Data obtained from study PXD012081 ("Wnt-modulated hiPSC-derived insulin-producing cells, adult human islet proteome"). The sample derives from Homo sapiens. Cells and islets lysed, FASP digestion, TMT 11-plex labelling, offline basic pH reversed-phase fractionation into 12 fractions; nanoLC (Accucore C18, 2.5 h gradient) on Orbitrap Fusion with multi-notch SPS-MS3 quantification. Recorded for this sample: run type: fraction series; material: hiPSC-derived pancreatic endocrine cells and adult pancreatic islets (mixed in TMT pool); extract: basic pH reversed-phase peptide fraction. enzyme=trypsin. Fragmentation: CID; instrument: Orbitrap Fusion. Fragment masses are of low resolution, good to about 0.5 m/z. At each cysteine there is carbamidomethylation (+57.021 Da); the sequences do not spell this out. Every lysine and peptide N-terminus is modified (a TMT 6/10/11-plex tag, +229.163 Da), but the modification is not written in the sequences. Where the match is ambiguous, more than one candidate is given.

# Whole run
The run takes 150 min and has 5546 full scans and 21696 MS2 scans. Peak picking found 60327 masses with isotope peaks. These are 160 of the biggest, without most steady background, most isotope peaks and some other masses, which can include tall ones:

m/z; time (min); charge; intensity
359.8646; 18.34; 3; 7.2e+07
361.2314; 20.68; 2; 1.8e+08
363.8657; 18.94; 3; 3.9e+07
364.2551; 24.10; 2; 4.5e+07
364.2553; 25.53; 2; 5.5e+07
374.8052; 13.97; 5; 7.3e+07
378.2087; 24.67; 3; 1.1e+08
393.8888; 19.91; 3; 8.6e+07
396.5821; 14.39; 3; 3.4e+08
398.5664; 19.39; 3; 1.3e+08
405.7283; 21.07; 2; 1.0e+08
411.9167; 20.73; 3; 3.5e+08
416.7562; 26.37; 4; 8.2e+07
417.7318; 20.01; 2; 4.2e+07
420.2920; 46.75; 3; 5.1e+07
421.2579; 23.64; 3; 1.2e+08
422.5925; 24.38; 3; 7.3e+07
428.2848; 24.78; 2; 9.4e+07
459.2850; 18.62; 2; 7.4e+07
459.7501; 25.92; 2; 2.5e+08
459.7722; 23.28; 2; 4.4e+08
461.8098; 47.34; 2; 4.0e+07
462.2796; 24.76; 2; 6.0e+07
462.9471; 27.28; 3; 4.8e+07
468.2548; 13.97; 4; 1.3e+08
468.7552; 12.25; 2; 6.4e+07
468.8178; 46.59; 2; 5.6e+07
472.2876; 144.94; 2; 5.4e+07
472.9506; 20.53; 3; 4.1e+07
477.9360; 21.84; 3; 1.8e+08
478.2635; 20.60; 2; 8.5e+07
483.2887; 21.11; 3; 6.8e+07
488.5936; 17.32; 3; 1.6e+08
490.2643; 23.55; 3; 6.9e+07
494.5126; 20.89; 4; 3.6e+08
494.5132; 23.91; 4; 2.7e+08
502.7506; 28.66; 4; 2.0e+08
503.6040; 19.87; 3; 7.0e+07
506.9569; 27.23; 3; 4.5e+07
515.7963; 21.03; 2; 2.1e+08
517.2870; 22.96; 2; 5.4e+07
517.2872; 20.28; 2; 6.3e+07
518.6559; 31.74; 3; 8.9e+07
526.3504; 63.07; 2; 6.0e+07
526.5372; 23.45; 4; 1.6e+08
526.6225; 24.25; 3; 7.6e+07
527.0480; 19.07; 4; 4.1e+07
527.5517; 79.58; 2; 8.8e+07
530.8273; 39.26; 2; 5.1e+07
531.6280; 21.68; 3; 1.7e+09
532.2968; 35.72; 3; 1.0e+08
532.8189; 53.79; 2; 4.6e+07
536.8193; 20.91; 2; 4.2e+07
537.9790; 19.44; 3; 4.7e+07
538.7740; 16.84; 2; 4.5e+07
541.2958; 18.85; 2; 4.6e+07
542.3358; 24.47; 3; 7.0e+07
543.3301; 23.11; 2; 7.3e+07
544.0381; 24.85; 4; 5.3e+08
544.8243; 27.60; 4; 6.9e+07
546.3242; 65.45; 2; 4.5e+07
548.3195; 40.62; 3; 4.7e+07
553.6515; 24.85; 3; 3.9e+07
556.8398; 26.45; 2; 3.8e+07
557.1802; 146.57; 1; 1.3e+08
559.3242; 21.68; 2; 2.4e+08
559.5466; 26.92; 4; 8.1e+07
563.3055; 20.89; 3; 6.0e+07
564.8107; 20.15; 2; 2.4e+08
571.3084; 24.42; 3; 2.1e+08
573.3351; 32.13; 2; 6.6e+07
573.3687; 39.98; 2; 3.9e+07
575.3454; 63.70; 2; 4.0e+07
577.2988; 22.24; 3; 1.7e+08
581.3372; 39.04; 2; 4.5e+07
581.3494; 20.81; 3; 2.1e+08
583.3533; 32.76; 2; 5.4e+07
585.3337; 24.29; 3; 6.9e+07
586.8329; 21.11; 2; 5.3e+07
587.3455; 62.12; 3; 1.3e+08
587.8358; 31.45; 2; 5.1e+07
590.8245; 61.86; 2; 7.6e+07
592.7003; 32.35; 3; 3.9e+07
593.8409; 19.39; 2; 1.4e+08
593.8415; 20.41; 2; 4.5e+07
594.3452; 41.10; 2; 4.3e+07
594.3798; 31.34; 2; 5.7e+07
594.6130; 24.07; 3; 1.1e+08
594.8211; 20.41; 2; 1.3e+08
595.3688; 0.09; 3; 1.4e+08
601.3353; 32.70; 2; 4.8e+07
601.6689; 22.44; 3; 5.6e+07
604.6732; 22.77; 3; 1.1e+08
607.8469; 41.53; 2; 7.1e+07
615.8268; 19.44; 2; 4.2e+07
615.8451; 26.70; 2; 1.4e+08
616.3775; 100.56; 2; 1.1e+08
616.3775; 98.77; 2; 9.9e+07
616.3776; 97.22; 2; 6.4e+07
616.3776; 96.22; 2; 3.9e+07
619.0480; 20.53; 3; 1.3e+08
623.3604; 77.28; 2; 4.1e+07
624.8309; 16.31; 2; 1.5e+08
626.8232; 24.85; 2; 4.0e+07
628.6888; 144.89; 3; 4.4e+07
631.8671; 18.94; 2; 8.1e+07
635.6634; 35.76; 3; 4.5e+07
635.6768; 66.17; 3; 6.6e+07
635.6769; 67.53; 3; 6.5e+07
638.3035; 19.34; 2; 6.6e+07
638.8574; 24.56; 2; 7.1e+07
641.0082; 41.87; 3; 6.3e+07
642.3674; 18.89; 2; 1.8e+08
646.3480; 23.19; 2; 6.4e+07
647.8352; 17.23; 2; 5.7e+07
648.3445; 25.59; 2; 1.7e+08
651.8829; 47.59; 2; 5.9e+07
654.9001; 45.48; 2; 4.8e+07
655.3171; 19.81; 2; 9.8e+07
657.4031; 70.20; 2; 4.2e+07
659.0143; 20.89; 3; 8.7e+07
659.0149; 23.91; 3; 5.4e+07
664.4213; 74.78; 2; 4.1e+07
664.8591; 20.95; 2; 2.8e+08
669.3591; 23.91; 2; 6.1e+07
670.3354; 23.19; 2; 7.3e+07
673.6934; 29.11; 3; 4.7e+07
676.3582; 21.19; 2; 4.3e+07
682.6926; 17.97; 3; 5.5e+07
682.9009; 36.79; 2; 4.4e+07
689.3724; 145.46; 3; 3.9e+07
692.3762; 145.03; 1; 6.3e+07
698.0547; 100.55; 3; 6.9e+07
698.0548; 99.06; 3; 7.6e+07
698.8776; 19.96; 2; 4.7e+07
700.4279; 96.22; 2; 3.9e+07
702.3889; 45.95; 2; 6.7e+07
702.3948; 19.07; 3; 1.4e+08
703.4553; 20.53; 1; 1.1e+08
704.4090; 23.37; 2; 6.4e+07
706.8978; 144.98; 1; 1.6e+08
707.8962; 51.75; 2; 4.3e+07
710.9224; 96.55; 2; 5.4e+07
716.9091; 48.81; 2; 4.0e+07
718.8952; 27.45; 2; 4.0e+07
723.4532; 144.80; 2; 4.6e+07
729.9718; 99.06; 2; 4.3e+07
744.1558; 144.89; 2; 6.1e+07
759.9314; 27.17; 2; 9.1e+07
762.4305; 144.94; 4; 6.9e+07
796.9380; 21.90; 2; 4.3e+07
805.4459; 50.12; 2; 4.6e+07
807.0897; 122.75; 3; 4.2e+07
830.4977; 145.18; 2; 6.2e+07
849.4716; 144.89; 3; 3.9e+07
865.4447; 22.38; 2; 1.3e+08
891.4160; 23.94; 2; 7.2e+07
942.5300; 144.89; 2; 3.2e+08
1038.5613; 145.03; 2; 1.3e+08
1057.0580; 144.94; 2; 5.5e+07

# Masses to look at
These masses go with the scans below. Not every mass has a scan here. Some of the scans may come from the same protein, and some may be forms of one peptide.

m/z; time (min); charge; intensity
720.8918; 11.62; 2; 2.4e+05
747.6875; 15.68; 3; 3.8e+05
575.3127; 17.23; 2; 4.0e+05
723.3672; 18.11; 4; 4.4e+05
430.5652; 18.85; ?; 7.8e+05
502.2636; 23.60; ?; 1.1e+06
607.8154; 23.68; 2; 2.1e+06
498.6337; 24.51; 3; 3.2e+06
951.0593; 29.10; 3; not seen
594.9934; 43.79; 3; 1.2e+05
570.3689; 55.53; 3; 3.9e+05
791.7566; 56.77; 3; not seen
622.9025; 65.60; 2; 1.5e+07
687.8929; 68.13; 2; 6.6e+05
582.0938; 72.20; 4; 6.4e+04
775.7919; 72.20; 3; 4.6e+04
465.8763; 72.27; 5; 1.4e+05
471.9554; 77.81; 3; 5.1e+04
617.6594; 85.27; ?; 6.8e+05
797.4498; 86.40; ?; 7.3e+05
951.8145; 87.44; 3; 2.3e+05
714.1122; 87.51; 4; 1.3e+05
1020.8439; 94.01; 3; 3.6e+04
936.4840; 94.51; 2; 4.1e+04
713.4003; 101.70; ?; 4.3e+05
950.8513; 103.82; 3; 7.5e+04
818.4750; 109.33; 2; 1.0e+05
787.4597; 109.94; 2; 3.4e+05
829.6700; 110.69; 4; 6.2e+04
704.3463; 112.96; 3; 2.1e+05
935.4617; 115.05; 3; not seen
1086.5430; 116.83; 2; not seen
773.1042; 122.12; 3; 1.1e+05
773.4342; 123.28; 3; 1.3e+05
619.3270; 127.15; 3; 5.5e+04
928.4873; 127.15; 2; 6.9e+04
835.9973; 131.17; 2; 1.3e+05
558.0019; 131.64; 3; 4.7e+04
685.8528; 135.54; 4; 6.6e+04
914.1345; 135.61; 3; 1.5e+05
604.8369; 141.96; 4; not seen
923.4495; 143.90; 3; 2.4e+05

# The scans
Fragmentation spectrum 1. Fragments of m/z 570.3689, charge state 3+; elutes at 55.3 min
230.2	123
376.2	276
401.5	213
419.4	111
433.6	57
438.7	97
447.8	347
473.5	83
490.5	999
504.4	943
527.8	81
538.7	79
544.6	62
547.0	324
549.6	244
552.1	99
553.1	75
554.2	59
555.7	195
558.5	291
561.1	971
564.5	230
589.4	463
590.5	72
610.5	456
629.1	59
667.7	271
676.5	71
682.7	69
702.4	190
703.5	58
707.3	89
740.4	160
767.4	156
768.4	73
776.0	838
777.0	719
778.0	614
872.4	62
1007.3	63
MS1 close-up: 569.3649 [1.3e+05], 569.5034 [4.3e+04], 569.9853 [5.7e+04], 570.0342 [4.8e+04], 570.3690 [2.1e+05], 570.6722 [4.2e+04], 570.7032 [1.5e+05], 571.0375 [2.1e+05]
Interpreted peaks: 376.2 = y1+ | 490.5 = y2+ | 589.4 = y3+ | 702.4 = y4+ | 872.4 = y6+ | 419.4 = b3++ | 447.8 = b4++ | 504.4 = b5++ | 561.1 = b6++ | 610.5 = b7++ | 667.7 = b8++ | 438.7 = b4-H2O++ | 552.1 = b6-H2O++ | 564.5 = precursor-H2O+++ | 590.5 = y3+ iso1 | 703.5 = y4+ iso1
Plausible peptides:
- KYSGLIVNK (prob. 99%)
Source protein: Dipeptidyl peptidase 9 (DPP9, Q86TI2)

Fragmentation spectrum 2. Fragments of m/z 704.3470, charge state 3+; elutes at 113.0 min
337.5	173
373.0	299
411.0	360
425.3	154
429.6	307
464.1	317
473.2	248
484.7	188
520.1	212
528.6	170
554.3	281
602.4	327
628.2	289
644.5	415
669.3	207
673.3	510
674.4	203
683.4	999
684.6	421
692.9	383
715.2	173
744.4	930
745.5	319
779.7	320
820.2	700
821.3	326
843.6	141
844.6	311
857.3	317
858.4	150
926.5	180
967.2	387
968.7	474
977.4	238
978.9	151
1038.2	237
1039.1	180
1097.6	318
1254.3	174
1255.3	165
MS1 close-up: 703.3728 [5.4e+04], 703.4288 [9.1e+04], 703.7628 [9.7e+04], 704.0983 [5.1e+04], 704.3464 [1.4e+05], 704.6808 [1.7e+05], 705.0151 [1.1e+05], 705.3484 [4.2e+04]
Interpreted peaks: 425.3 = y3+ | 554.3 = y4+ | 683.4 = y5+ | 967.2 = y7+ | 520.1 = y8++ | 1254.3 = y10+ | 628.2 = y10++ | 684.6 = y11++ | 473.2 = b3+ | 602.4 = b4+ | 673.3 = b5+ | 744.4 = b6+ | 857.3 = b7+ | 715.2 = b12++ | 779.7 = b13++ | 843.6 = b14++ | 968.7 = b16++ | 926.5 = b8-H2O+ | 820.2 = y6+ or y14++ | 674.4 = b5+ iso1 | 745.5 = b6+ iso1 | 858.4 = b7+ iso1 | 1255.3 = y10+ iso1
Plausible peptides:
- SGVEAALSEAFHEEYSR (prob. 99%)
Source protein: Isoform 2 of Ubiquitin carboxyl-terminal hydrolase 28 (USP28, Q96RU2-2)

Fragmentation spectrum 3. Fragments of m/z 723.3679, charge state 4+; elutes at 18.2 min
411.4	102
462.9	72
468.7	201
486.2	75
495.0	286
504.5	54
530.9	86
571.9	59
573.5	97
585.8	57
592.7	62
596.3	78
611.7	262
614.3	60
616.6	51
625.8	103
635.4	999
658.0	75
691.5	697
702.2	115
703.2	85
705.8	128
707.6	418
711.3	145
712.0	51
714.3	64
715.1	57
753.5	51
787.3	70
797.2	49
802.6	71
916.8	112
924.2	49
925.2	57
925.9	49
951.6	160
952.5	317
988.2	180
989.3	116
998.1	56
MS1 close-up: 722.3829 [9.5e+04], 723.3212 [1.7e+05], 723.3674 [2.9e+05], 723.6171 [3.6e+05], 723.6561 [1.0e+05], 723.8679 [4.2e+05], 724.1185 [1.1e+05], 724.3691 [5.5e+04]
Interpreted peaks: 486.2 = y4+ | 988.2 = y8+ | 495.0 = y8++ | 573.5 = b11+++ | 916.8 = b13++ | 611.7 = b13+++ | 952.5 = b14++ | 635.4 = b14+++ | 989.3 = y8+ iso1
Plausible peptides:
- GKDKDGDGEGAGGAPEEM[+15.9949]PVDR (prob. 90%)
Source protein: Retinoic acid receptor RXR-beta (RXRB, P28702)

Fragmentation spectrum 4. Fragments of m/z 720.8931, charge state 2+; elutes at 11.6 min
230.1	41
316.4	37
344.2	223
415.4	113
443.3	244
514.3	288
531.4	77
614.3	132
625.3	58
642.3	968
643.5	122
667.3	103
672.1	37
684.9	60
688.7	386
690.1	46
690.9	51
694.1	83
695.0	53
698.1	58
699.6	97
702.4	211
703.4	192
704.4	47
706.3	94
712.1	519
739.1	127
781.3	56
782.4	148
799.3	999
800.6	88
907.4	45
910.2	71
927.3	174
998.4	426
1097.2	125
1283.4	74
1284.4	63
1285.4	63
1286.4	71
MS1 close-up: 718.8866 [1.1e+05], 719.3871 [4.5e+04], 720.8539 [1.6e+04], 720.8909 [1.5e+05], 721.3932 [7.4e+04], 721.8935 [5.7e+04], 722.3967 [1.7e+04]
Interpreted peaks: 702.4 = y7+ | 799.3 = y8+ | 927.3 = y9+ | 998.4 = y10+ | 344.2 = b1+ | 443.3 = b2+ | 514.3 = b3+ | 642.3 = b4+ | 739.1 = b5+ | 907.4 = b7+ | 781.3 = y8-H2O+ | 782.4 = y8-NH3+ | 625.3 = b4-NH3+ | 316.4 = a1+ | 415.4 = a2+ | 614.3 = a4+ | 712.1 = precursor-H2O++ | 643.5 = b4+ iso1
Plausible peptides:
- NVAQPPASSQGR (prob. 99%)
Source protein: Protein lin-28 homolog B (LIN28B, Q6ZN17)

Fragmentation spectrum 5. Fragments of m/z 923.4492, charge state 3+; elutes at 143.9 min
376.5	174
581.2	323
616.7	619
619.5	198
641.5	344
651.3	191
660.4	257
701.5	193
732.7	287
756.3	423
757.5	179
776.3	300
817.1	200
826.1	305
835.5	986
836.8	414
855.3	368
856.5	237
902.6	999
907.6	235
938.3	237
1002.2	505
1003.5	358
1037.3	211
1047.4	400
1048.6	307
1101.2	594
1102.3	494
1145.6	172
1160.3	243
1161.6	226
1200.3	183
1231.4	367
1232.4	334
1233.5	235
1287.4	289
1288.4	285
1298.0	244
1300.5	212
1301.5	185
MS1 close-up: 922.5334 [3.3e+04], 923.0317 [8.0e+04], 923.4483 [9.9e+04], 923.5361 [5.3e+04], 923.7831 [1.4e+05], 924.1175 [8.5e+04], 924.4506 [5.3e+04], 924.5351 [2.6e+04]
Interpreted peaks: 756.3 = y6+ | 855.3 = y7+ | 1002.2 = y8+ | 1101.2 = y9+ | 1200.3 = y10+ | 1287.4 = y11+ | 835.5 = b5+ | 1047.4 = b7+ | 1160.3 = b8+ | 1231.4 = b9+ | 1298.0 = b21++ | 1300.5 = b10-H2O+ | 1102.3 = y9+ iso1 | 1232.4 = b9+ iso1 | 1288.4 = y11+ iso1 | 1301.5 = b10-H2O+ iso1
Plausible peptides:
- EFLSEPDLASYSVVM[+15.9949]VDEAHER (prob. 99%)
Source protein: Pre-mRNA-splicing factor ATP-dependent RNA helicase DHX16 (DHX16, O60231)

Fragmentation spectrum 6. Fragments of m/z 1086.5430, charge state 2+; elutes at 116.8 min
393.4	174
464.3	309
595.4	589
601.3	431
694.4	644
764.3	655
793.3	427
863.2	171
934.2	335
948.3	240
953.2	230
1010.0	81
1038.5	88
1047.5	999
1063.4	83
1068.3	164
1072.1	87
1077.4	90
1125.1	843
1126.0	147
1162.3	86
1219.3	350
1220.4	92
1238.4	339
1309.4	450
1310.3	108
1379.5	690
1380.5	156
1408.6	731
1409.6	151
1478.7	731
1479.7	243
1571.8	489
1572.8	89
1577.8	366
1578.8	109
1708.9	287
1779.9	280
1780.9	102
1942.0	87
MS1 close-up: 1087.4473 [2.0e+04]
Interpreted peaks: 601.3 = y6+ | 764.3 = y7+ | 863.2 = y8+ | 934.2 = y9+ | 1047.5 = y10+ | 1162.3 = y11+ | 1219.3 = y12+ | 1379.5 = y13+ | 1478.7 = y14+ | 1577.8 = y15+ | 1708.9 = y16+ | 1779.9 = y17+ | 393.4 = b1+ | 464.3 = b2+ | 595.4 = b3+ | 694.4 = b4+ | 793.3 = b5+ | 953.2 = b6+ | 1238.4 = b9+ | 1309.4 = b10+ | 1408.6 = b11+ | 1571.8 = b12+ | 1077.4 = precursor-H2O++ | 1220.4 = y12+ iso1 | 1310.3 = b10+ iso1 | 1380.5 = y13+ iso1 | 1409.6 = b11+ iso1 | 1479.7 = y14+ iso1 | 1572.8 = b12+ iso1 | 1578.8 = y15+ iso1 | 1780.9 = y17+ iso1
Plausible peptides:
- YAMVVCGDIAVYPSGNAR (prob. 99%)
Source protein: Hydroxymethylglutaryl-CoA synthase, mitochondrial (HMGCS2, P54868)

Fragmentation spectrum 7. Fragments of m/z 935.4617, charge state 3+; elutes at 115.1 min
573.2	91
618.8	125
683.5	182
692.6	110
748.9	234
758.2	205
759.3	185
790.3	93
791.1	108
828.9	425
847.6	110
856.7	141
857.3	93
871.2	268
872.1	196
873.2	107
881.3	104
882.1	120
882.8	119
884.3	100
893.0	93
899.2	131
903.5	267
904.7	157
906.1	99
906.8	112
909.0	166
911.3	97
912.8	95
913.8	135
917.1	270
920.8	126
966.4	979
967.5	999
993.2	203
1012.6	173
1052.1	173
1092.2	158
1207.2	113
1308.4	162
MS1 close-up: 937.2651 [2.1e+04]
Interpreted peaks: 791.1 = y6+ | 993.2 = y8+ | 1092.2 = y9+ | 1308.4 = y11+ | 573.2 = b4+ | 884.3 = b7+ | 1012.6 = b8+ | 618.8 = b10++ | 692.6 = b11++ | 748.9 = b12++ | 856.7 = b14++ | 906.8 = b15++ | 790.3 = b13-H2O++
Plausible peptides:
- GAQSTPIQHSFLTDVSDVQEMER (prob. 99%)
Source protein: Coiled-coil domain-containing protein 28A (CCDC28A, Q8IWP9)

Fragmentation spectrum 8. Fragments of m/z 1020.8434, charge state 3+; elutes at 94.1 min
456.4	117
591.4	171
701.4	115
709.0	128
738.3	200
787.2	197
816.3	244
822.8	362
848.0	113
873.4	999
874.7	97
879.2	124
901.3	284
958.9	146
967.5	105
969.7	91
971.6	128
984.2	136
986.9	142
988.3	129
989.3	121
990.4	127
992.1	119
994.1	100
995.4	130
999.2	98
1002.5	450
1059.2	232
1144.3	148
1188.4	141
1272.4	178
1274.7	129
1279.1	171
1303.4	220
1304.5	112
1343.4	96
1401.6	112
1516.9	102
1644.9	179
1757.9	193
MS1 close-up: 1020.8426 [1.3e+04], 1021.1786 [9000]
Interpreted peaks: 591.4 = y3+ | 816.3 = y5+ | 873.4 = y6+ | 1002.5 = y7+ | 1059.2 = y8+ | 1188.4 = y9+ | 1303.4 = y10+ | 709.0 = y11++ | 958.9 = y16++ | 1274.7 = y22++ | 456.4 = b2+ | 738.3 = b6+ | 901.3 = b7+ | 1144.3 = b9+ | 1272.4 = b10+ | 1401.6 = b11+ | 787.2 = b13++ | 1644.9 = b14+ | 822.8 = b14++ | 1757.9 = b15+ | 879.2 = b15++ | 1279.1 = b23++ | 1343.4 = b24++ | 701.4 = b11++ or y4-H2O+ | 1304.5 = y10+ iso1
Plausible peptides:
- ILGGPAYDQQEDGALDEGEGPQSQK (prob. 99%)
Source protein: Sorting nexin-25 (SNX25, Q9H3E2)

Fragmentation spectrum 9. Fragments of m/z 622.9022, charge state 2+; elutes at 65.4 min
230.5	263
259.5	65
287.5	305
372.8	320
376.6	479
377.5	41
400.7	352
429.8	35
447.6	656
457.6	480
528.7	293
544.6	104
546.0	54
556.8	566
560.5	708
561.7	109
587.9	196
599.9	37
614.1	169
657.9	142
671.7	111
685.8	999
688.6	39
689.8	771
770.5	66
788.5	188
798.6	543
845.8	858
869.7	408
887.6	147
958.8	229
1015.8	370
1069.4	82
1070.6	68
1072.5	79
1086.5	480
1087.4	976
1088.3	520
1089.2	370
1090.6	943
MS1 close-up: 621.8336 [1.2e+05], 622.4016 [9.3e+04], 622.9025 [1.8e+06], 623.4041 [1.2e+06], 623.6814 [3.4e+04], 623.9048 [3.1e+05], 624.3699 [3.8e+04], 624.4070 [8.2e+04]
Interpreted peaks: 376.6 = y1+ | 447.6 = y2+ | 560.5 = y3+ | 689.8 = y4+ | 845.8 = y6+ | 958.8 = y7+ | 287.5 = b1+ | 400.7 = b2+ | 457.6 = b3+ | 556.8 = b4+ | 685.8 = b5+ | 798.6 = b6+ | 869.7 = b7+ | 671.7 = y4-H2O+ | 259.5 = a1+ | 528.7 = a4+ | 614.1 = precursor-H2O++ | 377.5 = y1+ iso1 | 561.7 = y3+ iso1
Plausible peptides:
- GLGVEIAK (prob. 99%)
Source protein: Ubiquitin-like modifier-activating enzyme 1 (UBA1, P22314)

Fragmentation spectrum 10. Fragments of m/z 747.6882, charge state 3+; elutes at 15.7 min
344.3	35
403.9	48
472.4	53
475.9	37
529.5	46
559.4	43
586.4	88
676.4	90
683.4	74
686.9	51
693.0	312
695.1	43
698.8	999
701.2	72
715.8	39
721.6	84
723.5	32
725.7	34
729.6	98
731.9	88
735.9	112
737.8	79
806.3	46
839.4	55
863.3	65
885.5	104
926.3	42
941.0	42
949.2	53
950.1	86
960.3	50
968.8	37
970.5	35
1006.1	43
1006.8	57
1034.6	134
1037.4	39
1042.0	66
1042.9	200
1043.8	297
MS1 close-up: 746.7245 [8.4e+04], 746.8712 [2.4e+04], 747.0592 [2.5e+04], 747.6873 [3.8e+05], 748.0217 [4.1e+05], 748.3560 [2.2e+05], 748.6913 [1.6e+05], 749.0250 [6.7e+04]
Interpreted peaks: 559.4 = y10++ | 885.5 = y18++ | 344.3 = b1+ | 586.4 = b4+ | 806.3 = b6+ | 863.3 = b7+ | 1037.4 = b9+ | 960.3 = b18++ | 839.4 = y7-NH3+
Plausible peptides:
- NQGGYGGSSSSSSYGSGR[+14.0157]RF (prob. 50%)
- NQGGYGGSSSSSSYGSGRR[+14.0157]F (prob. 30%)
Localization is not certain.
Source protein: Heterogeneous nuclear ribonucleoprotein A1 (HNRNPA1, P09651) (or a close relative)

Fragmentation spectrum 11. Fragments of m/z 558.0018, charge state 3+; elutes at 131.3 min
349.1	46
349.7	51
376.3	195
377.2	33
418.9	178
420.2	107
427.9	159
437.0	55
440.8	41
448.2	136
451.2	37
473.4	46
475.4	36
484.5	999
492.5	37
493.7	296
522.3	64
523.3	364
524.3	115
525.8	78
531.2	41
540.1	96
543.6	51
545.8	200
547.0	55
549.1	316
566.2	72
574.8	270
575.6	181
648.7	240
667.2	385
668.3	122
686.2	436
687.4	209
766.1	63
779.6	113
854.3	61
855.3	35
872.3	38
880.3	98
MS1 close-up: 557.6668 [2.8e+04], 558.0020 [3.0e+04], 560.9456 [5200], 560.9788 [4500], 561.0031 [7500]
Interpreted peaks: 376.3 = y1+ | 523.3 = y2+ | 686.2 = y3+ | 349.7 = b5++ | 872.3 = b7+ | 437.0 = b7++ | 493.7 = b8++ | 574.8 = b9++ | 648.7 = b10++ | 427.9 = b7-H2O++ | 484.5 = b8-H2O++ | 377.2 = y1+ iso1 | 524.3 = y2+ iso1 | 687.4 = y3+ iso1
Plausible peptides:
- NVLAASSIYFK at M+1 (prob. 35%)
- NVLAASSLYFK at M+1 (prob. 35%)
I/L variants: identical fragment masses.
Source protein: Zinc finger and BTB domain-containing protein 38 (ZBTB38, Q8NAP3) (or a close relative), if the peptide is right

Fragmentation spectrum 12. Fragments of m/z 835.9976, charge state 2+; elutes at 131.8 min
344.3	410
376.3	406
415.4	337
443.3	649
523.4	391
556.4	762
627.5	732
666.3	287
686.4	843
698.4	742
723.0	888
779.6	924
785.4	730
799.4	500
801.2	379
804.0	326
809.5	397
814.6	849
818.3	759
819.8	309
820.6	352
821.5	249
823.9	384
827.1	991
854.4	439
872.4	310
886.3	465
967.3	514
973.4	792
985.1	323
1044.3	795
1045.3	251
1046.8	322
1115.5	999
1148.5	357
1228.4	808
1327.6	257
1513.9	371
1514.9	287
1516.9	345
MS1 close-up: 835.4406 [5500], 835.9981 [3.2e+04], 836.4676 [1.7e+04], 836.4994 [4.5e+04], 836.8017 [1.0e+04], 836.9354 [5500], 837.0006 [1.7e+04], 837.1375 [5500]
Interpreted peaks: 376.3 = y1+ | 523.4 = y2+ | 686.4 = y3+ | 799.4 = y4+ | 886.3 = y5+ | 973.4 = y6+ | 1044.3 = y7+ | 1115.5 = y8+ | 1228.4 = y9+ | 1327.6 = y10+ | 344.3 = b1+ | 443.3 = b2+ | 556.4 = b3+ | 627.5 = b4+ | 698.4 = b5+ | 785.4 = b6+ | 872.4 = b7+ | 1148.5 = b9+ | 415.4 = a2+ | 827.1 = precursor-H2O++ | 1045.3 = y7+ iso1
Plausible peptides:
- NVLAASSIYFK (prob. 50%)
- NVLAASSLYFK (prob. 50%)
I/L variants: identical fragment masses.
Source protein: Zinc finger and BTB domain-containing protein 38 (ZBTB38, Q8NAP3) (or a close relative)

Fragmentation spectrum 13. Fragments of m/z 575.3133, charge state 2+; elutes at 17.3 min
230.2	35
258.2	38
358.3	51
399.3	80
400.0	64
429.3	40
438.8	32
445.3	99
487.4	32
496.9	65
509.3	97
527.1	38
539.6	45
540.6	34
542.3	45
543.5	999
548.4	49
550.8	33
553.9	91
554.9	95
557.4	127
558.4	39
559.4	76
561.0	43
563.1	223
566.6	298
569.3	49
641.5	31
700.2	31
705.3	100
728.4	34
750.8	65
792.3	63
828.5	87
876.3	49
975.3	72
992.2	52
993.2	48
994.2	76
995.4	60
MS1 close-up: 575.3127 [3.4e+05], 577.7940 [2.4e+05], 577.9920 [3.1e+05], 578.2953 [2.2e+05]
Interpreted peaks: 445.3 = y4+ | 792.3 = y7+ | 358.3 = b1+ | 429.3 = b2+ | 705.3 = b4+ | 876.3 = b6+ | 975.3 = b7+ | 548.4 = a3+
Plausible peptides:
- QAFENGVR (prob. 98%)
Source protein: Proprotein convertase subtilisin/kexin type 5 (PCSK5, Q92824)

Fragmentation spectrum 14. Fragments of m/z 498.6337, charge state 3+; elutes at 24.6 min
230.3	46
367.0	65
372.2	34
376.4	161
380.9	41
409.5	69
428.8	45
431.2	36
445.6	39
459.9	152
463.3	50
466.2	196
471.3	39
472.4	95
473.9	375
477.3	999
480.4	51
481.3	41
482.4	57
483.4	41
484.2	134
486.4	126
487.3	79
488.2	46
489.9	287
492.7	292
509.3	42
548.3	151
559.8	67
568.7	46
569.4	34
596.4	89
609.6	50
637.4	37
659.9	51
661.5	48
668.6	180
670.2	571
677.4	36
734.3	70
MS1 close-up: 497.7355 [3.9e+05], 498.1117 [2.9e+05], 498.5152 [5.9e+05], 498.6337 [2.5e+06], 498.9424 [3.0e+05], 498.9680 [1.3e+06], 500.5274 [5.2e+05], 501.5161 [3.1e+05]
Interpreted peaks: 376.4 = y1+ | 477.3 = y2+ | 548.3 = y3+ | 677.4 = y4+ | 734.3 = y5+ | 380.9 = b4++ | 473.9 = b6++ | 509.3 = b7++ | 559.8 = b8++ | 596.4 = b3-NH3+ | 486.4 = a2+ | 492.7 = precursor-H2O+++
Plausible peptides:
- RQVFGEATK (prob. 98%)
Source protein: Cathepsin D (CTSD, P07339)

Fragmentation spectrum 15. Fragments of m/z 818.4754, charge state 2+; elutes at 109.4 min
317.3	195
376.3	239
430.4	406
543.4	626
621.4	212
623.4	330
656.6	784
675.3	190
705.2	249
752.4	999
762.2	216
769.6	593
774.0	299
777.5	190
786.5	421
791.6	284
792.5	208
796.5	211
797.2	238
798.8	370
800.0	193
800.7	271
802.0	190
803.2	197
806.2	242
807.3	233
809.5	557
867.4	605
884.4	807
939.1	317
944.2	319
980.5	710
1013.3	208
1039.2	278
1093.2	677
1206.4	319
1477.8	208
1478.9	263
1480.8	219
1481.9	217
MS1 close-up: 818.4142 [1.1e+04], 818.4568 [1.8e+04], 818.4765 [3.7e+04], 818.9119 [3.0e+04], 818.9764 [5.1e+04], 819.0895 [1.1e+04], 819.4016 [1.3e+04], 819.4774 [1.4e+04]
Interpreted peaks: 376.3 = y1+ | 623.4 = y3+ | 752.4 = y4+ | 867.4 = y5+ | 980.5 = y6+ | 1206.4 = y8+ | 317.3 = b1+ | 430.4 = b2+ | 543.4 = b3+ | 656.6 = b4+ | 769.6 = b5+ | 884.4 = b6+ | 809.5 = precursor-H2O++
Plausible peptides:
- SLILLDECSK (prob. 99%)
Source protein: FAST kinase domain-containing protein 2, mitochondrial (FASTKD2, Q9NYY8)

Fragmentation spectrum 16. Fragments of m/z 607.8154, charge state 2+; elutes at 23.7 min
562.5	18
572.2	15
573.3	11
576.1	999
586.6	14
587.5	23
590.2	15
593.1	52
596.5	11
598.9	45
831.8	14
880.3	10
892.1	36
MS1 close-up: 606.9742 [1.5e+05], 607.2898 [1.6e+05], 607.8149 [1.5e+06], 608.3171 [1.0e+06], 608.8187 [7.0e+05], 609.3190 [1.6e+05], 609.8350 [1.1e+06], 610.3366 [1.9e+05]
Interpreted peaks: 598.9 = precursor-H2O++
Plausible peptides:
- YQM[+15.9949]VICR (prob. 60%)
Source protein: EPM2A-interacting protein 1 (EPM2AIP1, Q7L775), if the peptide is right

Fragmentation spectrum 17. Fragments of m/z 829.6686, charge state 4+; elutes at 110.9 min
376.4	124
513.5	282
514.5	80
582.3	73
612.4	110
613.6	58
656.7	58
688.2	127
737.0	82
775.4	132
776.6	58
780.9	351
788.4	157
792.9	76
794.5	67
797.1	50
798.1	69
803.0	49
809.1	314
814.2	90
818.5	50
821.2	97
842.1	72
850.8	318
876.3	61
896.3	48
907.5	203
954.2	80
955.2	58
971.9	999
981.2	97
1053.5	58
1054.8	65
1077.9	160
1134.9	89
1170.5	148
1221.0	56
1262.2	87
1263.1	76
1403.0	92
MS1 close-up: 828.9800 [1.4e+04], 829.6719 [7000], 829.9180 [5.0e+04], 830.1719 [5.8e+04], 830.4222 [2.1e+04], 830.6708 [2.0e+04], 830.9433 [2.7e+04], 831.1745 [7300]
Interpreted peaks: 376.4 = y1+ | 513.5 = y2+ | 612.4 = y3+ | 775.4 = y4+ | 688.2 = y10++ | 809.1 = y12++ | 788.4 = y16+++ | 656.7 = b7++ | 792.9 = b9++ | 850.8 = b10++ | 971.9 = b12++ | 1077.9 = b14++ | 1134.9 = b15++ | 1170.5 = b16++ | 1221.0 = b17++ | 981.2 = b21+++ | 1262.2 = b18-H2O++ | 514.5 = y2+ iso1 | 613.6 = y3+ iso1
Plausible peptides:
- ADEMYDKCIDLEPDNATTYVHK (prob. 99%)
Source protein: Mitochondrial import receptor subunit TOM70 (TOMM70, O94826)

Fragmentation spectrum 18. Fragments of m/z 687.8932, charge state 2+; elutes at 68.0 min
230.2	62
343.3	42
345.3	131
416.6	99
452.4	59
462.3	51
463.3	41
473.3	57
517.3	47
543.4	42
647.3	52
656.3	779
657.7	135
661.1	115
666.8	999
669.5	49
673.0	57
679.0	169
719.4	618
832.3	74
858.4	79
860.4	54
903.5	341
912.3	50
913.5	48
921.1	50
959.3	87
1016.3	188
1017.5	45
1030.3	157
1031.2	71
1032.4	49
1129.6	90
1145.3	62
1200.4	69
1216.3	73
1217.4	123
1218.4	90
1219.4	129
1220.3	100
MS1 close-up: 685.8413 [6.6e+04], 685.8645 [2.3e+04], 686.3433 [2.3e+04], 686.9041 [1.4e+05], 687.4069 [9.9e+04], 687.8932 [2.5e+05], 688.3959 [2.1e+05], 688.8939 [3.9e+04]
Interpreted peaks: 543.4 = y5+ | 656.3 = y6+ | 858.4 = y8+ | 959.3 = y9+ | 1030.3 = y10+ | 345.3 = b1+ | 517.3 = b3+ | 719.4 = b5+ | 832.3 = b6+ | 903.5 = b7+ | 1016.3 = b8+ | 1129.6 = b9+ | 1200.4 = b10+ | 679.0 = precursor-H2O++ | 1017.5 = b8+ iso1 | 1031.2 = y10+ iso1
Plausible peptides:
- DATSDLAIIAR (prob. 99%)
Source protein: Pre-mRNA-splicing factor ATP-dependent RNA helicase PRP16 (DHX38, Q92620)

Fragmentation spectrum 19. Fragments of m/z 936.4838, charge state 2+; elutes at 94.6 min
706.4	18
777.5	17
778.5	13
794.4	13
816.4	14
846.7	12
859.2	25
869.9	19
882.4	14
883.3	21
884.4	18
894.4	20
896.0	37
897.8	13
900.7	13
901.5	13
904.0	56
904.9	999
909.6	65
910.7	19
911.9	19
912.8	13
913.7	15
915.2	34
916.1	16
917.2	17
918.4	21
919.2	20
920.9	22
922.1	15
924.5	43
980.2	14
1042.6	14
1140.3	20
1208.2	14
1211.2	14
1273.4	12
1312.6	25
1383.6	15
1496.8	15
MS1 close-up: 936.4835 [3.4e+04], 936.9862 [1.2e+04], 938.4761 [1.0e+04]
Interpreted peaks: none
Plausible peptides:
- M[+15.9949]LATACWSGLCK (prob. 60%)
Source protein: U4/U6 small nuclear ribonucleoprotein Prp4 (PRPF4, O43172), if the peptide is right

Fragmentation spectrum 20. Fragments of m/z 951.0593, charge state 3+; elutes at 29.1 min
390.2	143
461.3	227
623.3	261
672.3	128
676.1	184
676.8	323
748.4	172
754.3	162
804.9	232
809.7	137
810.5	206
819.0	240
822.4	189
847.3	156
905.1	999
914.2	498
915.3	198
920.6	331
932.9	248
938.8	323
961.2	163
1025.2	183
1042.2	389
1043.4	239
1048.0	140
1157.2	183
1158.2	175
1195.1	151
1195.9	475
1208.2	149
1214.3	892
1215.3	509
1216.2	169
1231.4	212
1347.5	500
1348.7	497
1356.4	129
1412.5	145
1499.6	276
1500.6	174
Interpreted peaks: 623.3 = y3+ | 754.3 = y4+ | 914.2 = y5+ | 1042.2 = y6+ | 1157.2 = y7+ | 1214.3 = y8+ | 676.1 = y9++ | 748.4 = y11++ | 1195.9 = y18++ | 1231.4 = y19++ | 390.2 = b1+ | 672.3 = b4+ | 961.2 = b6+ | 1208.2 = b8+ | 1412.5 = b10+ | 1499.6 = b11+ | 819.0 = b12++ | 847.3 = b13++ | 905.1 = b14++ | 1025.2 = y6-NH3+ | 809.7 = b12-H2O++ | 915.3 = y5+ iso1 | 1215.3 = y8+ iso1 | 1500.6 = b11+ iso1
Plausible peptides:
- CAPNCESCFGSHGDQCMSCK at M+1 (prob. 95%)
Source protein: Proprotein convertase subtilisin/kexin type 5 (PCSK5, Q92824)

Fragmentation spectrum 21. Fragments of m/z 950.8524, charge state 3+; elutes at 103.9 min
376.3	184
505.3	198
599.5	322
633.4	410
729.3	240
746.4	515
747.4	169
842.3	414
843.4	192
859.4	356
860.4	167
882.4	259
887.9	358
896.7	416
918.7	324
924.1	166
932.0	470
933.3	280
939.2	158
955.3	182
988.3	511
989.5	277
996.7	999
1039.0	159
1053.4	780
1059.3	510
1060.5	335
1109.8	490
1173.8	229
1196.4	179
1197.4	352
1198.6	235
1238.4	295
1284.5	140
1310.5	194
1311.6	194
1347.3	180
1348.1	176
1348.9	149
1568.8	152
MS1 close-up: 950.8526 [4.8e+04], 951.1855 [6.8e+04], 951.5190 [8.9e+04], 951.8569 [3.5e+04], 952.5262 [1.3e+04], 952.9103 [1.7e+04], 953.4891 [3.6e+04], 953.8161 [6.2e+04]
Interpreted peaks: 376.3 = y1+ | 505.3 = y2+ | 633.4 = y3+ | 746.4 = y4+ | 859.4 = y5+ | 988.3 = y6+ | 1059.3 = y7+ | 1196.4 = y8+ | 842.3 = b5+ | 955.3 = b6+ | 1197.4 = b8+ | 1310.5 = b9+ | 896.7 = b13++ | 932.0 = b14++ | 996.7 = b15++ | 1053.4 = b16++ | 1109.8 = b17++ | 1173.8 = b18++ | 1238.4 = b19++ | 882.4 = y13-H2O++ | 729.3 = b4+ or y4-NH3+ | 747.4 = y4+ iso1 | 843.4 = b5+ iso1 | 860.4 = y5+ iso1 | 989.5 = y6+ iso1 | 1060.5 = y7+ iso1 | 1311.6 = b9+ iso1
Plausible peptides:
- ENQQIINQIQESHAEIIQEK (prob. 99%)
Source protein: RB1-inducible coiled-coil protein 1 (RB1CC1, Q8TDY2)

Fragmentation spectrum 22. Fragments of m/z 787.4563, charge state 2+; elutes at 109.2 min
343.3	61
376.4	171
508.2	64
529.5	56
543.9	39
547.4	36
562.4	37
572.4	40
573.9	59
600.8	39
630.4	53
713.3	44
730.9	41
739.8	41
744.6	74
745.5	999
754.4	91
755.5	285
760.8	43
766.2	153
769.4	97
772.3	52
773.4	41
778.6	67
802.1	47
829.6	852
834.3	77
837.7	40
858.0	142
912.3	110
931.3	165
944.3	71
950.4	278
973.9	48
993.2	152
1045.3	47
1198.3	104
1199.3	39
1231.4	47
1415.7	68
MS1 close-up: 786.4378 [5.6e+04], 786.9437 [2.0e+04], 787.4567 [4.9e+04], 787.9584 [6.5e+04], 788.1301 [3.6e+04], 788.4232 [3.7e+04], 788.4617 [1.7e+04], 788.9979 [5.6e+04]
Interpreted peaks: 376.4 = y1+ | 562.4 = y3+ | 829.6 = y6+ | 343.3 = b1+ | 529.5 = b2+ | 630.4 = b3+ | 745.5 = b4+ | 754.4 = y5-H2O+ | 755.5 = y5-NH3+ | 778.6 = precursor-H2O++
Plausible peptides:
- LWTN[+0.9840]GPIADK (prob. 99%)
Source protein: Chymotrypsin-C (CTRC, Q99895)

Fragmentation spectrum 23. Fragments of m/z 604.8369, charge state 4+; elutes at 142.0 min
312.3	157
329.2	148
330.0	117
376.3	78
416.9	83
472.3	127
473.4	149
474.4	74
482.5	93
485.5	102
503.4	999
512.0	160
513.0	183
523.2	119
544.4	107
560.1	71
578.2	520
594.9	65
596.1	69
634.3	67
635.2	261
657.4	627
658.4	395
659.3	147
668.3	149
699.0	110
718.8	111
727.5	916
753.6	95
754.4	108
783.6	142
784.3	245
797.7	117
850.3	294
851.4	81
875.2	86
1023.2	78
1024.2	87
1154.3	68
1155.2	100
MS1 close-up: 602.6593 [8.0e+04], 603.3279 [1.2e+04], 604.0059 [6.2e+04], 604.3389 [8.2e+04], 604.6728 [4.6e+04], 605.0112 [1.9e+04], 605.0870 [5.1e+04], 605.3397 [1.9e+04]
Interpreted peaks: 312.3 = y2+ | 668.3 = y5+ | 634.3 = y8++ | 699.0 = y9++ | 727.5 = y10++ | 485.5 = y10+++ | 784.3 = y11++ | 594.9 = y13+++ | 472.3 = b2+ | 635.2 = b3+ | 482.5 = b6++ | 754.4 = b9++ | 875.2 = b11++ | 523.2 = y11+++ or y4-NH3+
Plausible peptides:
- ELYSQLGEKLEQLDHR (prob. 99%)
Source protein: Negative elongation factor B (NELFB, Q8WX92)

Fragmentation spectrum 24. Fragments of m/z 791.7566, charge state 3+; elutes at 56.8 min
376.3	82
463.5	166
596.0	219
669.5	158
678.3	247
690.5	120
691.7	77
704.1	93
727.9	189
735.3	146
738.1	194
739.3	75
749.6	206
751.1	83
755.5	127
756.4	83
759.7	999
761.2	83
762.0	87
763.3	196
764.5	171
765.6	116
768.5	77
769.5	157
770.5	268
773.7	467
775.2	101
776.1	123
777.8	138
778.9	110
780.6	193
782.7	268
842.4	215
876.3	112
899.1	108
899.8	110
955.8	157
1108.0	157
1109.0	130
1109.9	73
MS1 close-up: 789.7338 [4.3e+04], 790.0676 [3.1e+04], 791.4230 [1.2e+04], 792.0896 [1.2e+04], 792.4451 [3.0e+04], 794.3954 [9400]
Interpreted peaks: 376.3 = y1+ | 463.5 = y2+ | 690.5 = y4+ | 876.3 = y6+ | 596.0 = b6++ | 669.5 = b7++ | 749.6 = b8++ | 777.8 = b9++ | 899.8 = b11++ | 842.4 = b10++ or b3-H2O+
Plausible peptides:
- KLCNSEFCGENLSK (prob. 99%)
Source protein: Beclin 1-associated autophagy-related key regulator (ATG14, Q6ZNE5)

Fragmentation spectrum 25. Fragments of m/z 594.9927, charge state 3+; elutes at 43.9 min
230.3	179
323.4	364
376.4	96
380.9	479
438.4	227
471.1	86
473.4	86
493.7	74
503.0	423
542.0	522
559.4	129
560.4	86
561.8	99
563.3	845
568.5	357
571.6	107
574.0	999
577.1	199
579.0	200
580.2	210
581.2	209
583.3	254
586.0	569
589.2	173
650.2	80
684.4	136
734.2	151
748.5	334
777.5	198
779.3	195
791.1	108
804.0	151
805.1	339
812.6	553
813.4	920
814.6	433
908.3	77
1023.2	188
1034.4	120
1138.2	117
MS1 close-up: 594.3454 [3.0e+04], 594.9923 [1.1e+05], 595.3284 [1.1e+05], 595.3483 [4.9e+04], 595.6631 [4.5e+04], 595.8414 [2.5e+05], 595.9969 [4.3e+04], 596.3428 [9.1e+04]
Interpreted peaks: 323.4 = y3++ | 438.4 = y5++ | 684.4 = y9++ | 734.2 = y10++ | 650.2 = b4+ | 779.3 = b5+ | 908.3 = b6+ | 1023.2 = b7+ | 1138.2 = b8+ | 748.5 = b9++ | 805.1 = b10++ | 493.7 = y6-H2O++ | 380.9 = y4++ or b5-H2O++ | 503.0 = b3+ or y6++ | 589.2 = precursor-H2O+++
Plausible peptides:
- SVSFEEDDKIR (prob. 99%)
Source protein: Transmembrane 9 superfamily member 2 (TM9SF2, Q99805)

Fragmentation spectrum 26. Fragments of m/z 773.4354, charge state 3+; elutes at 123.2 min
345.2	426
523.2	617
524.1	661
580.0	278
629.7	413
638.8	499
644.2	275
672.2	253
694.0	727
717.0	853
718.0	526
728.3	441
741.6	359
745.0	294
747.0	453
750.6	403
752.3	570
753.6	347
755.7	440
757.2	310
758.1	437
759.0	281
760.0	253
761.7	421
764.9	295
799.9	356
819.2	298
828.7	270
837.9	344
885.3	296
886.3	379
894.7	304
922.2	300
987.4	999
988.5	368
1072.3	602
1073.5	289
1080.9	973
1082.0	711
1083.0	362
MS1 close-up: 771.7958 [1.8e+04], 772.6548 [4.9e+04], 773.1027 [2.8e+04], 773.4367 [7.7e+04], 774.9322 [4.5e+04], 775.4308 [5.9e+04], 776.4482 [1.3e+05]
Interpreted peaks: 345.2 = y3+ | 819.2 = y8+ | 580.0 = b6++ | 629.7 = b7++ | 694.0 = b8++ | 750.6 = b9++ | 894.7 = b12++ | 987.4 = b14++
Plausible peptides:
- LTKEDLVQ[+0.9840]ICGAADGIR (prob. 95%)
Source protein: Upstream-binding protein 1 (UBP1, Q9NZI7)

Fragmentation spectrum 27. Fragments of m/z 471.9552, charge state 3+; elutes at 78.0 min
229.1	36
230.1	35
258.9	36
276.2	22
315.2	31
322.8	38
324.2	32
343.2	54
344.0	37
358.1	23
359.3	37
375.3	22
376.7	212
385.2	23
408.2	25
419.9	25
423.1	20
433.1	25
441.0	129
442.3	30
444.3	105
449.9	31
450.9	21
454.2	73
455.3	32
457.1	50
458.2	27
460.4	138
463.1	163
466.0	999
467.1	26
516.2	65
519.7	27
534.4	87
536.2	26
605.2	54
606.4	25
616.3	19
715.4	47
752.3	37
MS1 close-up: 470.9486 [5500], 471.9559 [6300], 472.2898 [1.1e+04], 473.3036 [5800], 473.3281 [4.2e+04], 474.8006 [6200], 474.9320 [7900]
Interpreted peaks: 534.4 = y3+ | 536.2 = y7++ | 343.2 = b1+ | 442.3 = b2+ | 605.2 = b3+ | 752.3 = b4+ | 376.7 = b4++ | 441.0 = b5++ | 315.2 = a1+ | 460.4 = b6-H2O++ or y2-NH3+ | 466.0 = precursor-H2O+++ | 606.4 = b3+ iso1
Plausible peptides:
- LVYFQGTK (prob. 98%)
Source protein: Dipeptidyl peptidase 9 (DPP9, Q86TI2)

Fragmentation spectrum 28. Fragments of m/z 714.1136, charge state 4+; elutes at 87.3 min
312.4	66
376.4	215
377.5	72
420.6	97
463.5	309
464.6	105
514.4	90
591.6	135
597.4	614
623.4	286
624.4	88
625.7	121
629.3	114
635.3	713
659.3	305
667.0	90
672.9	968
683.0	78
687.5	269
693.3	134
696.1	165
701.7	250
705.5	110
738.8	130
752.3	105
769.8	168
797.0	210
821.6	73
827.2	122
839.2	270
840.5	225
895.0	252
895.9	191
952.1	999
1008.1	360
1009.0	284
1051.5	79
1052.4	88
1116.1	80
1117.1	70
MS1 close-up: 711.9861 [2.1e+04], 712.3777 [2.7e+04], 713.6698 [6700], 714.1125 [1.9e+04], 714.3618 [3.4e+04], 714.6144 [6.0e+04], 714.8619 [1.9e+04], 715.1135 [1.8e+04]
Interpreted peaks: 376.4 = y1+ | 463.5 = y2+ | 623.4 = y3+ | 312.4 = y3++ | 752.3 = y4+ | 839.2 = y5+ | 769.8 = y9++ | 895.0 = b10++ | 1008.1 = b12++ | 1051.5 = b13++ | 1116.1 = b14++ | 821.6 = y5-H2O+ | 635.3 = b3-NH3+ | 377.5 = y1+ iso1 | 464.6 = y2+ iso1
Plausible peptides:
- QYMEEENYDKIISECSK (prob. 99%)
Source protein: Mitochondrial import receptor subunit TOM70 (TOMM70, O94826)

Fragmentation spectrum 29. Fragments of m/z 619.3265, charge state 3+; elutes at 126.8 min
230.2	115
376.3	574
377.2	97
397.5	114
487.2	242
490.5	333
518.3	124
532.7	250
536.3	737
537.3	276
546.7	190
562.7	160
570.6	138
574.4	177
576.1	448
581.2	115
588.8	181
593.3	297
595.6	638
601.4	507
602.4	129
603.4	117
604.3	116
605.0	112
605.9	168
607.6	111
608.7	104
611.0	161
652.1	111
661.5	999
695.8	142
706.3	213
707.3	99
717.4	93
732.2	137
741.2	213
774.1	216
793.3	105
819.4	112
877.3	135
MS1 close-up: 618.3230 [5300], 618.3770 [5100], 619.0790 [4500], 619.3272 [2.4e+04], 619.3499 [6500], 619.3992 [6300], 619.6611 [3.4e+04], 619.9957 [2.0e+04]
Interpreted peaks: 376.3 = y1+ | 536.3 = y2+ | 706.3 = y4+ | 793.3 = y5+ | 397.5 = y5++ | 490.5 = y6++ | 570.6 = y7++ | 605.9 = y8++ | 717.4 = b5+ | 877.3 = b6+ | 576.1 = b8++ | 518.3 = y2-H2O+ | 595.6 = b9-H2O++ | 377.2 = y1+ iso1 | 537.3 = y2+ iso1 | 707.3 = y4+ iso1
Plausible peptides:
- MLATACWSGLCK (prob. 99%)
Source protein: U4/U6 small nuclear ribonucleoprotein Prp4 (PRPF4, O43172)

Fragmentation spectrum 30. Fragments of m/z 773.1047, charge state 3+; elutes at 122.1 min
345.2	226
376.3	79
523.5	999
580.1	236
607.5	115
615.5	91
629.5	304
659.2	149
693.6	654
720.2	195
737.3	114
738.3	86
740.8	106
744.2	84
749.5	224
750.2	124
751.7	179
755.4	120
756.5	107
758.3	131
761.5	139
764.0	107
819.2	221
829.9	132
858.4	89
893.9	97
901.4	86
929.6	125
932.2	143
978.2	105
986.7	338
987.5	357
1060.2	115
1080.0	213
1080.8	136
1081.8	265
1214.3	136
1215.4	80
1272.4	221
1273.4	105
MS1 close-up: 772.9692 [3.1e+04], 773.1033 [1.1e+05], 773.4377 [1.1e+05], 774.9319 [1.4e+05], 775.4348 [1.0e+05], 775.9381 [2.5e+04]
Compared with scan 26, the neutral mass is about 0.99 Da lighter. Shared peaks include that scan's b7++, b8++, b14++, y3+ and y8+.
Interpreted peaks: 345.2 = y3+ | 659.2 = y7+ | 819.2 = y8+ | 932.2 = y9+ | 1272.4 = y12+ | 523.5 = b5++ | 629.5 = b7++ | 693.6 = b8++ | 829.9 = b10++ | 858.4 = b11++ | 893.9 = b12++ | 929.6 = b13++ | 987.5 = b14++ | 740.8 = b9-H2O++ | 580.1 = y11++ or b6++ | 1273.4 = y12+ iso1
Plausible peptides:
- LTKEDLVQICGAADGIR (prob. 99%)
Source protein: Upstream-binding protein 1 (UBP1, Q9NZI7)

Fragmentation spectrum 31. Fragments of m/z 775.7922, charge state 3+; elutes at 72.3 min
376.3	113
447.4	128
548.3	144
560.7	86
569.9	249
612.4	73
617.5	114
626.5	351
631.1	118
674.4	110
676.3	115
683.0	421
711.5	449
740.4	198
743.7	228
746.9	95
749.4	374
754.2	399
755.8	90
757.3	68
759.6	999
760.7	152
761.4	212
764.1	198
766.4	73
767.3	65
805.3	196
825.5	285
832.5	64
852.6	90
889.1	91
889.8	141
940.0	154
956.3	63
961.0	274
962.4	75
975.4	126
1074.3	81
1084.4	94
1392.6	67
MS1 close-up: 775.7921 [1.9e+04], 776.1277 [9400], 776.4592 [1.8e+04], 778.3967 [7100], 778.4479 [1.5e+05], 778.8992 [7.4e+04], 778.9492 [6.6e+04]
Interpreted peaks: 376.3 = y1+ | 447.4 = y2+ | 548.3 = y3+ | 676.3 = y4+ | 805.3 = y5+ | 569.9 = b6++ | 626.5 = b7++ | 683.0 = b8++ | 711.5 = b9++ | 761.4 = b10++ | 825.5 = b11++ | 889.8 = b12++ | 940.0 = b13++ | 975.4 = b14++ | 617.5 = b7-H2O++
Plausible peptides:
- KTEGYTIIGVEQTAK (prob. 99%)
Source protein: tRNA (guanosine(18)-2'-O)-methyltransferase TARBP1 (TARBP1, Q13395)

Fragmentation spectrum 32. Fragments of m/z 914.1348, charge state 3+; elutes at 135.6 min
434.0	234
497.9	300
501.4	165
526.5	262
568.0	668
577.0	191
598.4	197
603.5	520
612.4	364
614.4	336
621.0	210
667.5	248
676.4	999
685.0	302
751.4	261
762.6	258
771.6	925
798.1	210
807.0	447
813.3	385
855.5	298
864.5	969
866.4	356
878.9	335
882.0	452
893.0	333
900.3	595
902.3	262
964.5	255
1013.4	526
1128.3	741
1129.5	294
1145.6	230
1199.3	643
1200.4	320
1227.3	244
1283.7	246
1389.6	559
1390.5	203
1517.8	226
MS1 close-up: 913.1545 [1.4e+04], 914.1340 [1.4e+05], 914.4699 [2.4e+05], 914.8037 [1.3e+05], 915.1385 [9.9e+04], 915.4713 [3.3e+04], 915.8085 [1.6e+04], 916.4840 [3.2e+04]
Interpreted peaks: 598.4 = y4+ | 813.3 = y6+ | 900.3 = y7+ | 1013.4 = y8+ | 1128.3 = y9+ | 1199.3 = y10+ | 1389.6 = y11+ | 1517.8 = y12+ | 501.4 = b3+ | 614.4 = b4+ | 751.4 = b5+ | 866.4 = b6+ | 497.9 = b7++ | 526.5 = b8++ | 577.0 = b9++ | 612.4 = b10++ | 676.4 = b11++ | 771.6 = b12++ | 807.0 = b13++ | 864.5 = b14++ | 964.5 = b16++ | 1145.6 = b19++ | 1227.3 = b20++ | 1283.7 = b21++ | 667.5 = b11-H2O++ | 798.1 = b13-H2O++ | 855.5 = b14-H2O++ | 434.0 = b6++ or y3-NH3+ | 1129.5 = y9+ iso1 | 1200.4 = y10+ iso1 | 1390.5 = y11+ iso1
Plausible peptides:
- AVTLHDQGTAQW[+3.9949]ADLSSQFYLR (prob. 90%)
Source protein: Ubiquitin-like modifier-activating enzyme 1 (UBA1, P22314)

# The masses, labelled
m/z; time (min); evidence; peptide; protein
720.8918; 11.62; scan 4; NVAQPPASSQGR; LIN28B
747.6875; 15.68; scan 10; NQGGYGGSSSSSSYGSGR[+14.0157]RF (site uncertain); HNRNPA1 (or a close relative)
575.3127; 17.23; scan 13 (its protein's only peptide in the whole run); QAFENGVR; PCSK5 (rests on one peptide)
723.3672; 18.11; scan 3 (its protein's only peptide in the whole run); GKDKDGDGEGAGGAPEEM[+15.9949]PVDR; RXRB (rests on one peptide)
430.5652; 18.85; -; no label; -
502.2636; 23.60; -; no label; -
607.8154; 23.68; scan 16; YQM[+15.9949]VICR (uncertain); EPM2AIP1, if the peptide is right
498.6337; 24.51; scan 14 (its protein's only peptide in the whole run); RQVFGEATK; CTSD (rests on one peptide)
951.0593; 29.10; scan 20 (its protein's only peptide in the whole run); CAPNCESCFGSHGDQCMSCK at M+1; PCSK5 (rests on one peptide)
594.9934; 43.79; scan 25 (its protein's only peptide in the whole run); SVSFEEDDKIR; TM9SF2 (rests on one peptide)
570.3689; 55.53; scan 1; KYSGLIVNK; DPP9
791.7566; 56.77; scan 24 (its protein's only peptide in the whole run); KLCNSEFCGENLSK; ATG14 (rests on one peptide)
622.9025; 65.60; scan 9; GLGVEIAK; UBA1
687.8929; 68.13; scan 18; DATSDLAIIAR; DHX38
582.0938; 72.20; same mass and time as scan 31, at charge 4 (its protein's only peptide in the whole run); KTEGYTIIGVEQTAK; TARBP1 (rests on one peptide)
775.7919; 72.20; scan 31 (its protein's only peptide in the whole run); KTEGYTIIGVEQTAK; TARBP1 (rests on one peptide)
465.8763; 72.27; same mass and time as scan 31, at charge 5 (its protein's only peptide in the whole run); KTEGYTIIGVEQTAK; TARBP1 (rests on one peptide)
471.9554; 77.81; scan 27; LVYFQGTK; DPP9
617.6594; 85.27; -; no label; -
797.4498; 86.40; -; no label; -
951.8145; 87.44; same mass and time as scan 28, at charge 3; QYMEEENYDKIISECSK; TOMM70
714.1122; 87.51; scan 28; QYMEEENYDKIISECSK; TOMM70
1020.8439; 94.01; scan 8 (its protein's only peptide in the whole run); ILGGPAYDQQEDGALDEGEGPQSQK; SNX25 (rests on one peptide)
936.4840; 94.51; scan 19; M[+15.9949]LATACWSGLCK (uncertain); PRPF4, if the peptide is right
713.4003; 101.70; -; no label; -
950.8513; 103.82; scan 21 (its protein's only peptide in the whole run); ENQQIINQIQESHAEIIQEK; RB1CC1 (rests on one peptide)
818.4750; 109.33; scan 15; SLILLDECSK; FASTKD2
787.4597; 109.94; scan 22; LWTN[+0.9840]GPIADK; CTRC
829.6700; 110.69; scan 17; ADEMYDKCIDLEPDNATTYVHK; TOMM70
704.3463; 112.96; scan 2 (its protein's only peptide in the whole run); SGVEAALSEAFHEEYSR; USP28 (rests on one peptide)
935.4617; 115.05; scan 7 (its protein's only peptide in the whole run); GAQSTPIQHSFLTDVSDVQEMER; CCDC28A (rests on one peptide)
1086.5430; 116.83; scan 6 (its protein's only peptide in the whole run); YAMVVCGDIAVYPSGNAR; HMGCS2 (rests on one peptide)
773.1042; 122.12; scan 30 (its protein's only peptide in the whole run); LTKEDLVQICGAADGIR; UBP1 (rests on one peptide)
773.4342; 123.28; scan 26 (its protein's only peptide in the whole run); LTKEDLVQ[+0.9840]ICGAADGIR; UBP1 (rests on one peptide)
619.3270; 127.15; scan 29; MLATACWSGLCK; PRPF4
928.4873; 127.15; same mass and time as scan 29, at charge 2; MLATACWSGLCK; PRPF4
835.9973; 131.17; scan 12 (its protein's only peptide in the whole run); NVLAASSIYFK (I or L uncertain); ZBTB38 (or a close relative) (rests on one peptide)
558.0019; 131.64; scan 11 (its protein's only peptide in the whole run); NVLAASSIYFK at M+1 (only a guess); ZBTB38 (or a close relative), if the peptide is right (rests on one peptide)
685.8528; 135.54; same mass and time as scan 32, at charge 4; AVTLHDQGTAQW[+3.9949]ADLSSQFYLR; UBA1
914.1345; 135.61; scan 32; AVTLHDQGTAQW[+3.9949]ADLSSQFYLR; UBA1
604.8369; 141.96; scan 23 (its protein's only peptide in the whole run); ELYSQLGEKLEQLDHR; NELFB (rests on one peptide)
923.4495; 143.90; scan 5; EFLSEPDLASYSVVM[+15.9949]VDEAHER; DHX16

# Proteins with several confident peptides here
- Scans 1 and 27: 2 peptides of Dipeptidyl peptidase 9 (DPP9, Q86TI2). These scans cover residues 43-51 and 512-519 of its 863 residues.
- Scans 9 and 32: 2 peptides of Ubiquitin-like modifier-activating enzyme 1 (UBA1, P22314). These scans cover residues 82-89 and 98-119 of its 1058 residues.
- Scans 13 and 20: 2 peptides of Proprotein convertase subtilisin/kexin type 5 (PCSK5, Q92824). These scans cover residues 290-297 and 689-708 of its 1860 residues.
- Scans 17 and 28: 2 peptides of Mitochondrial import receptor subunit TOM70 (TOMM70, O94826). These scans cover residues 303-319 and 495-516 of its 608 residues.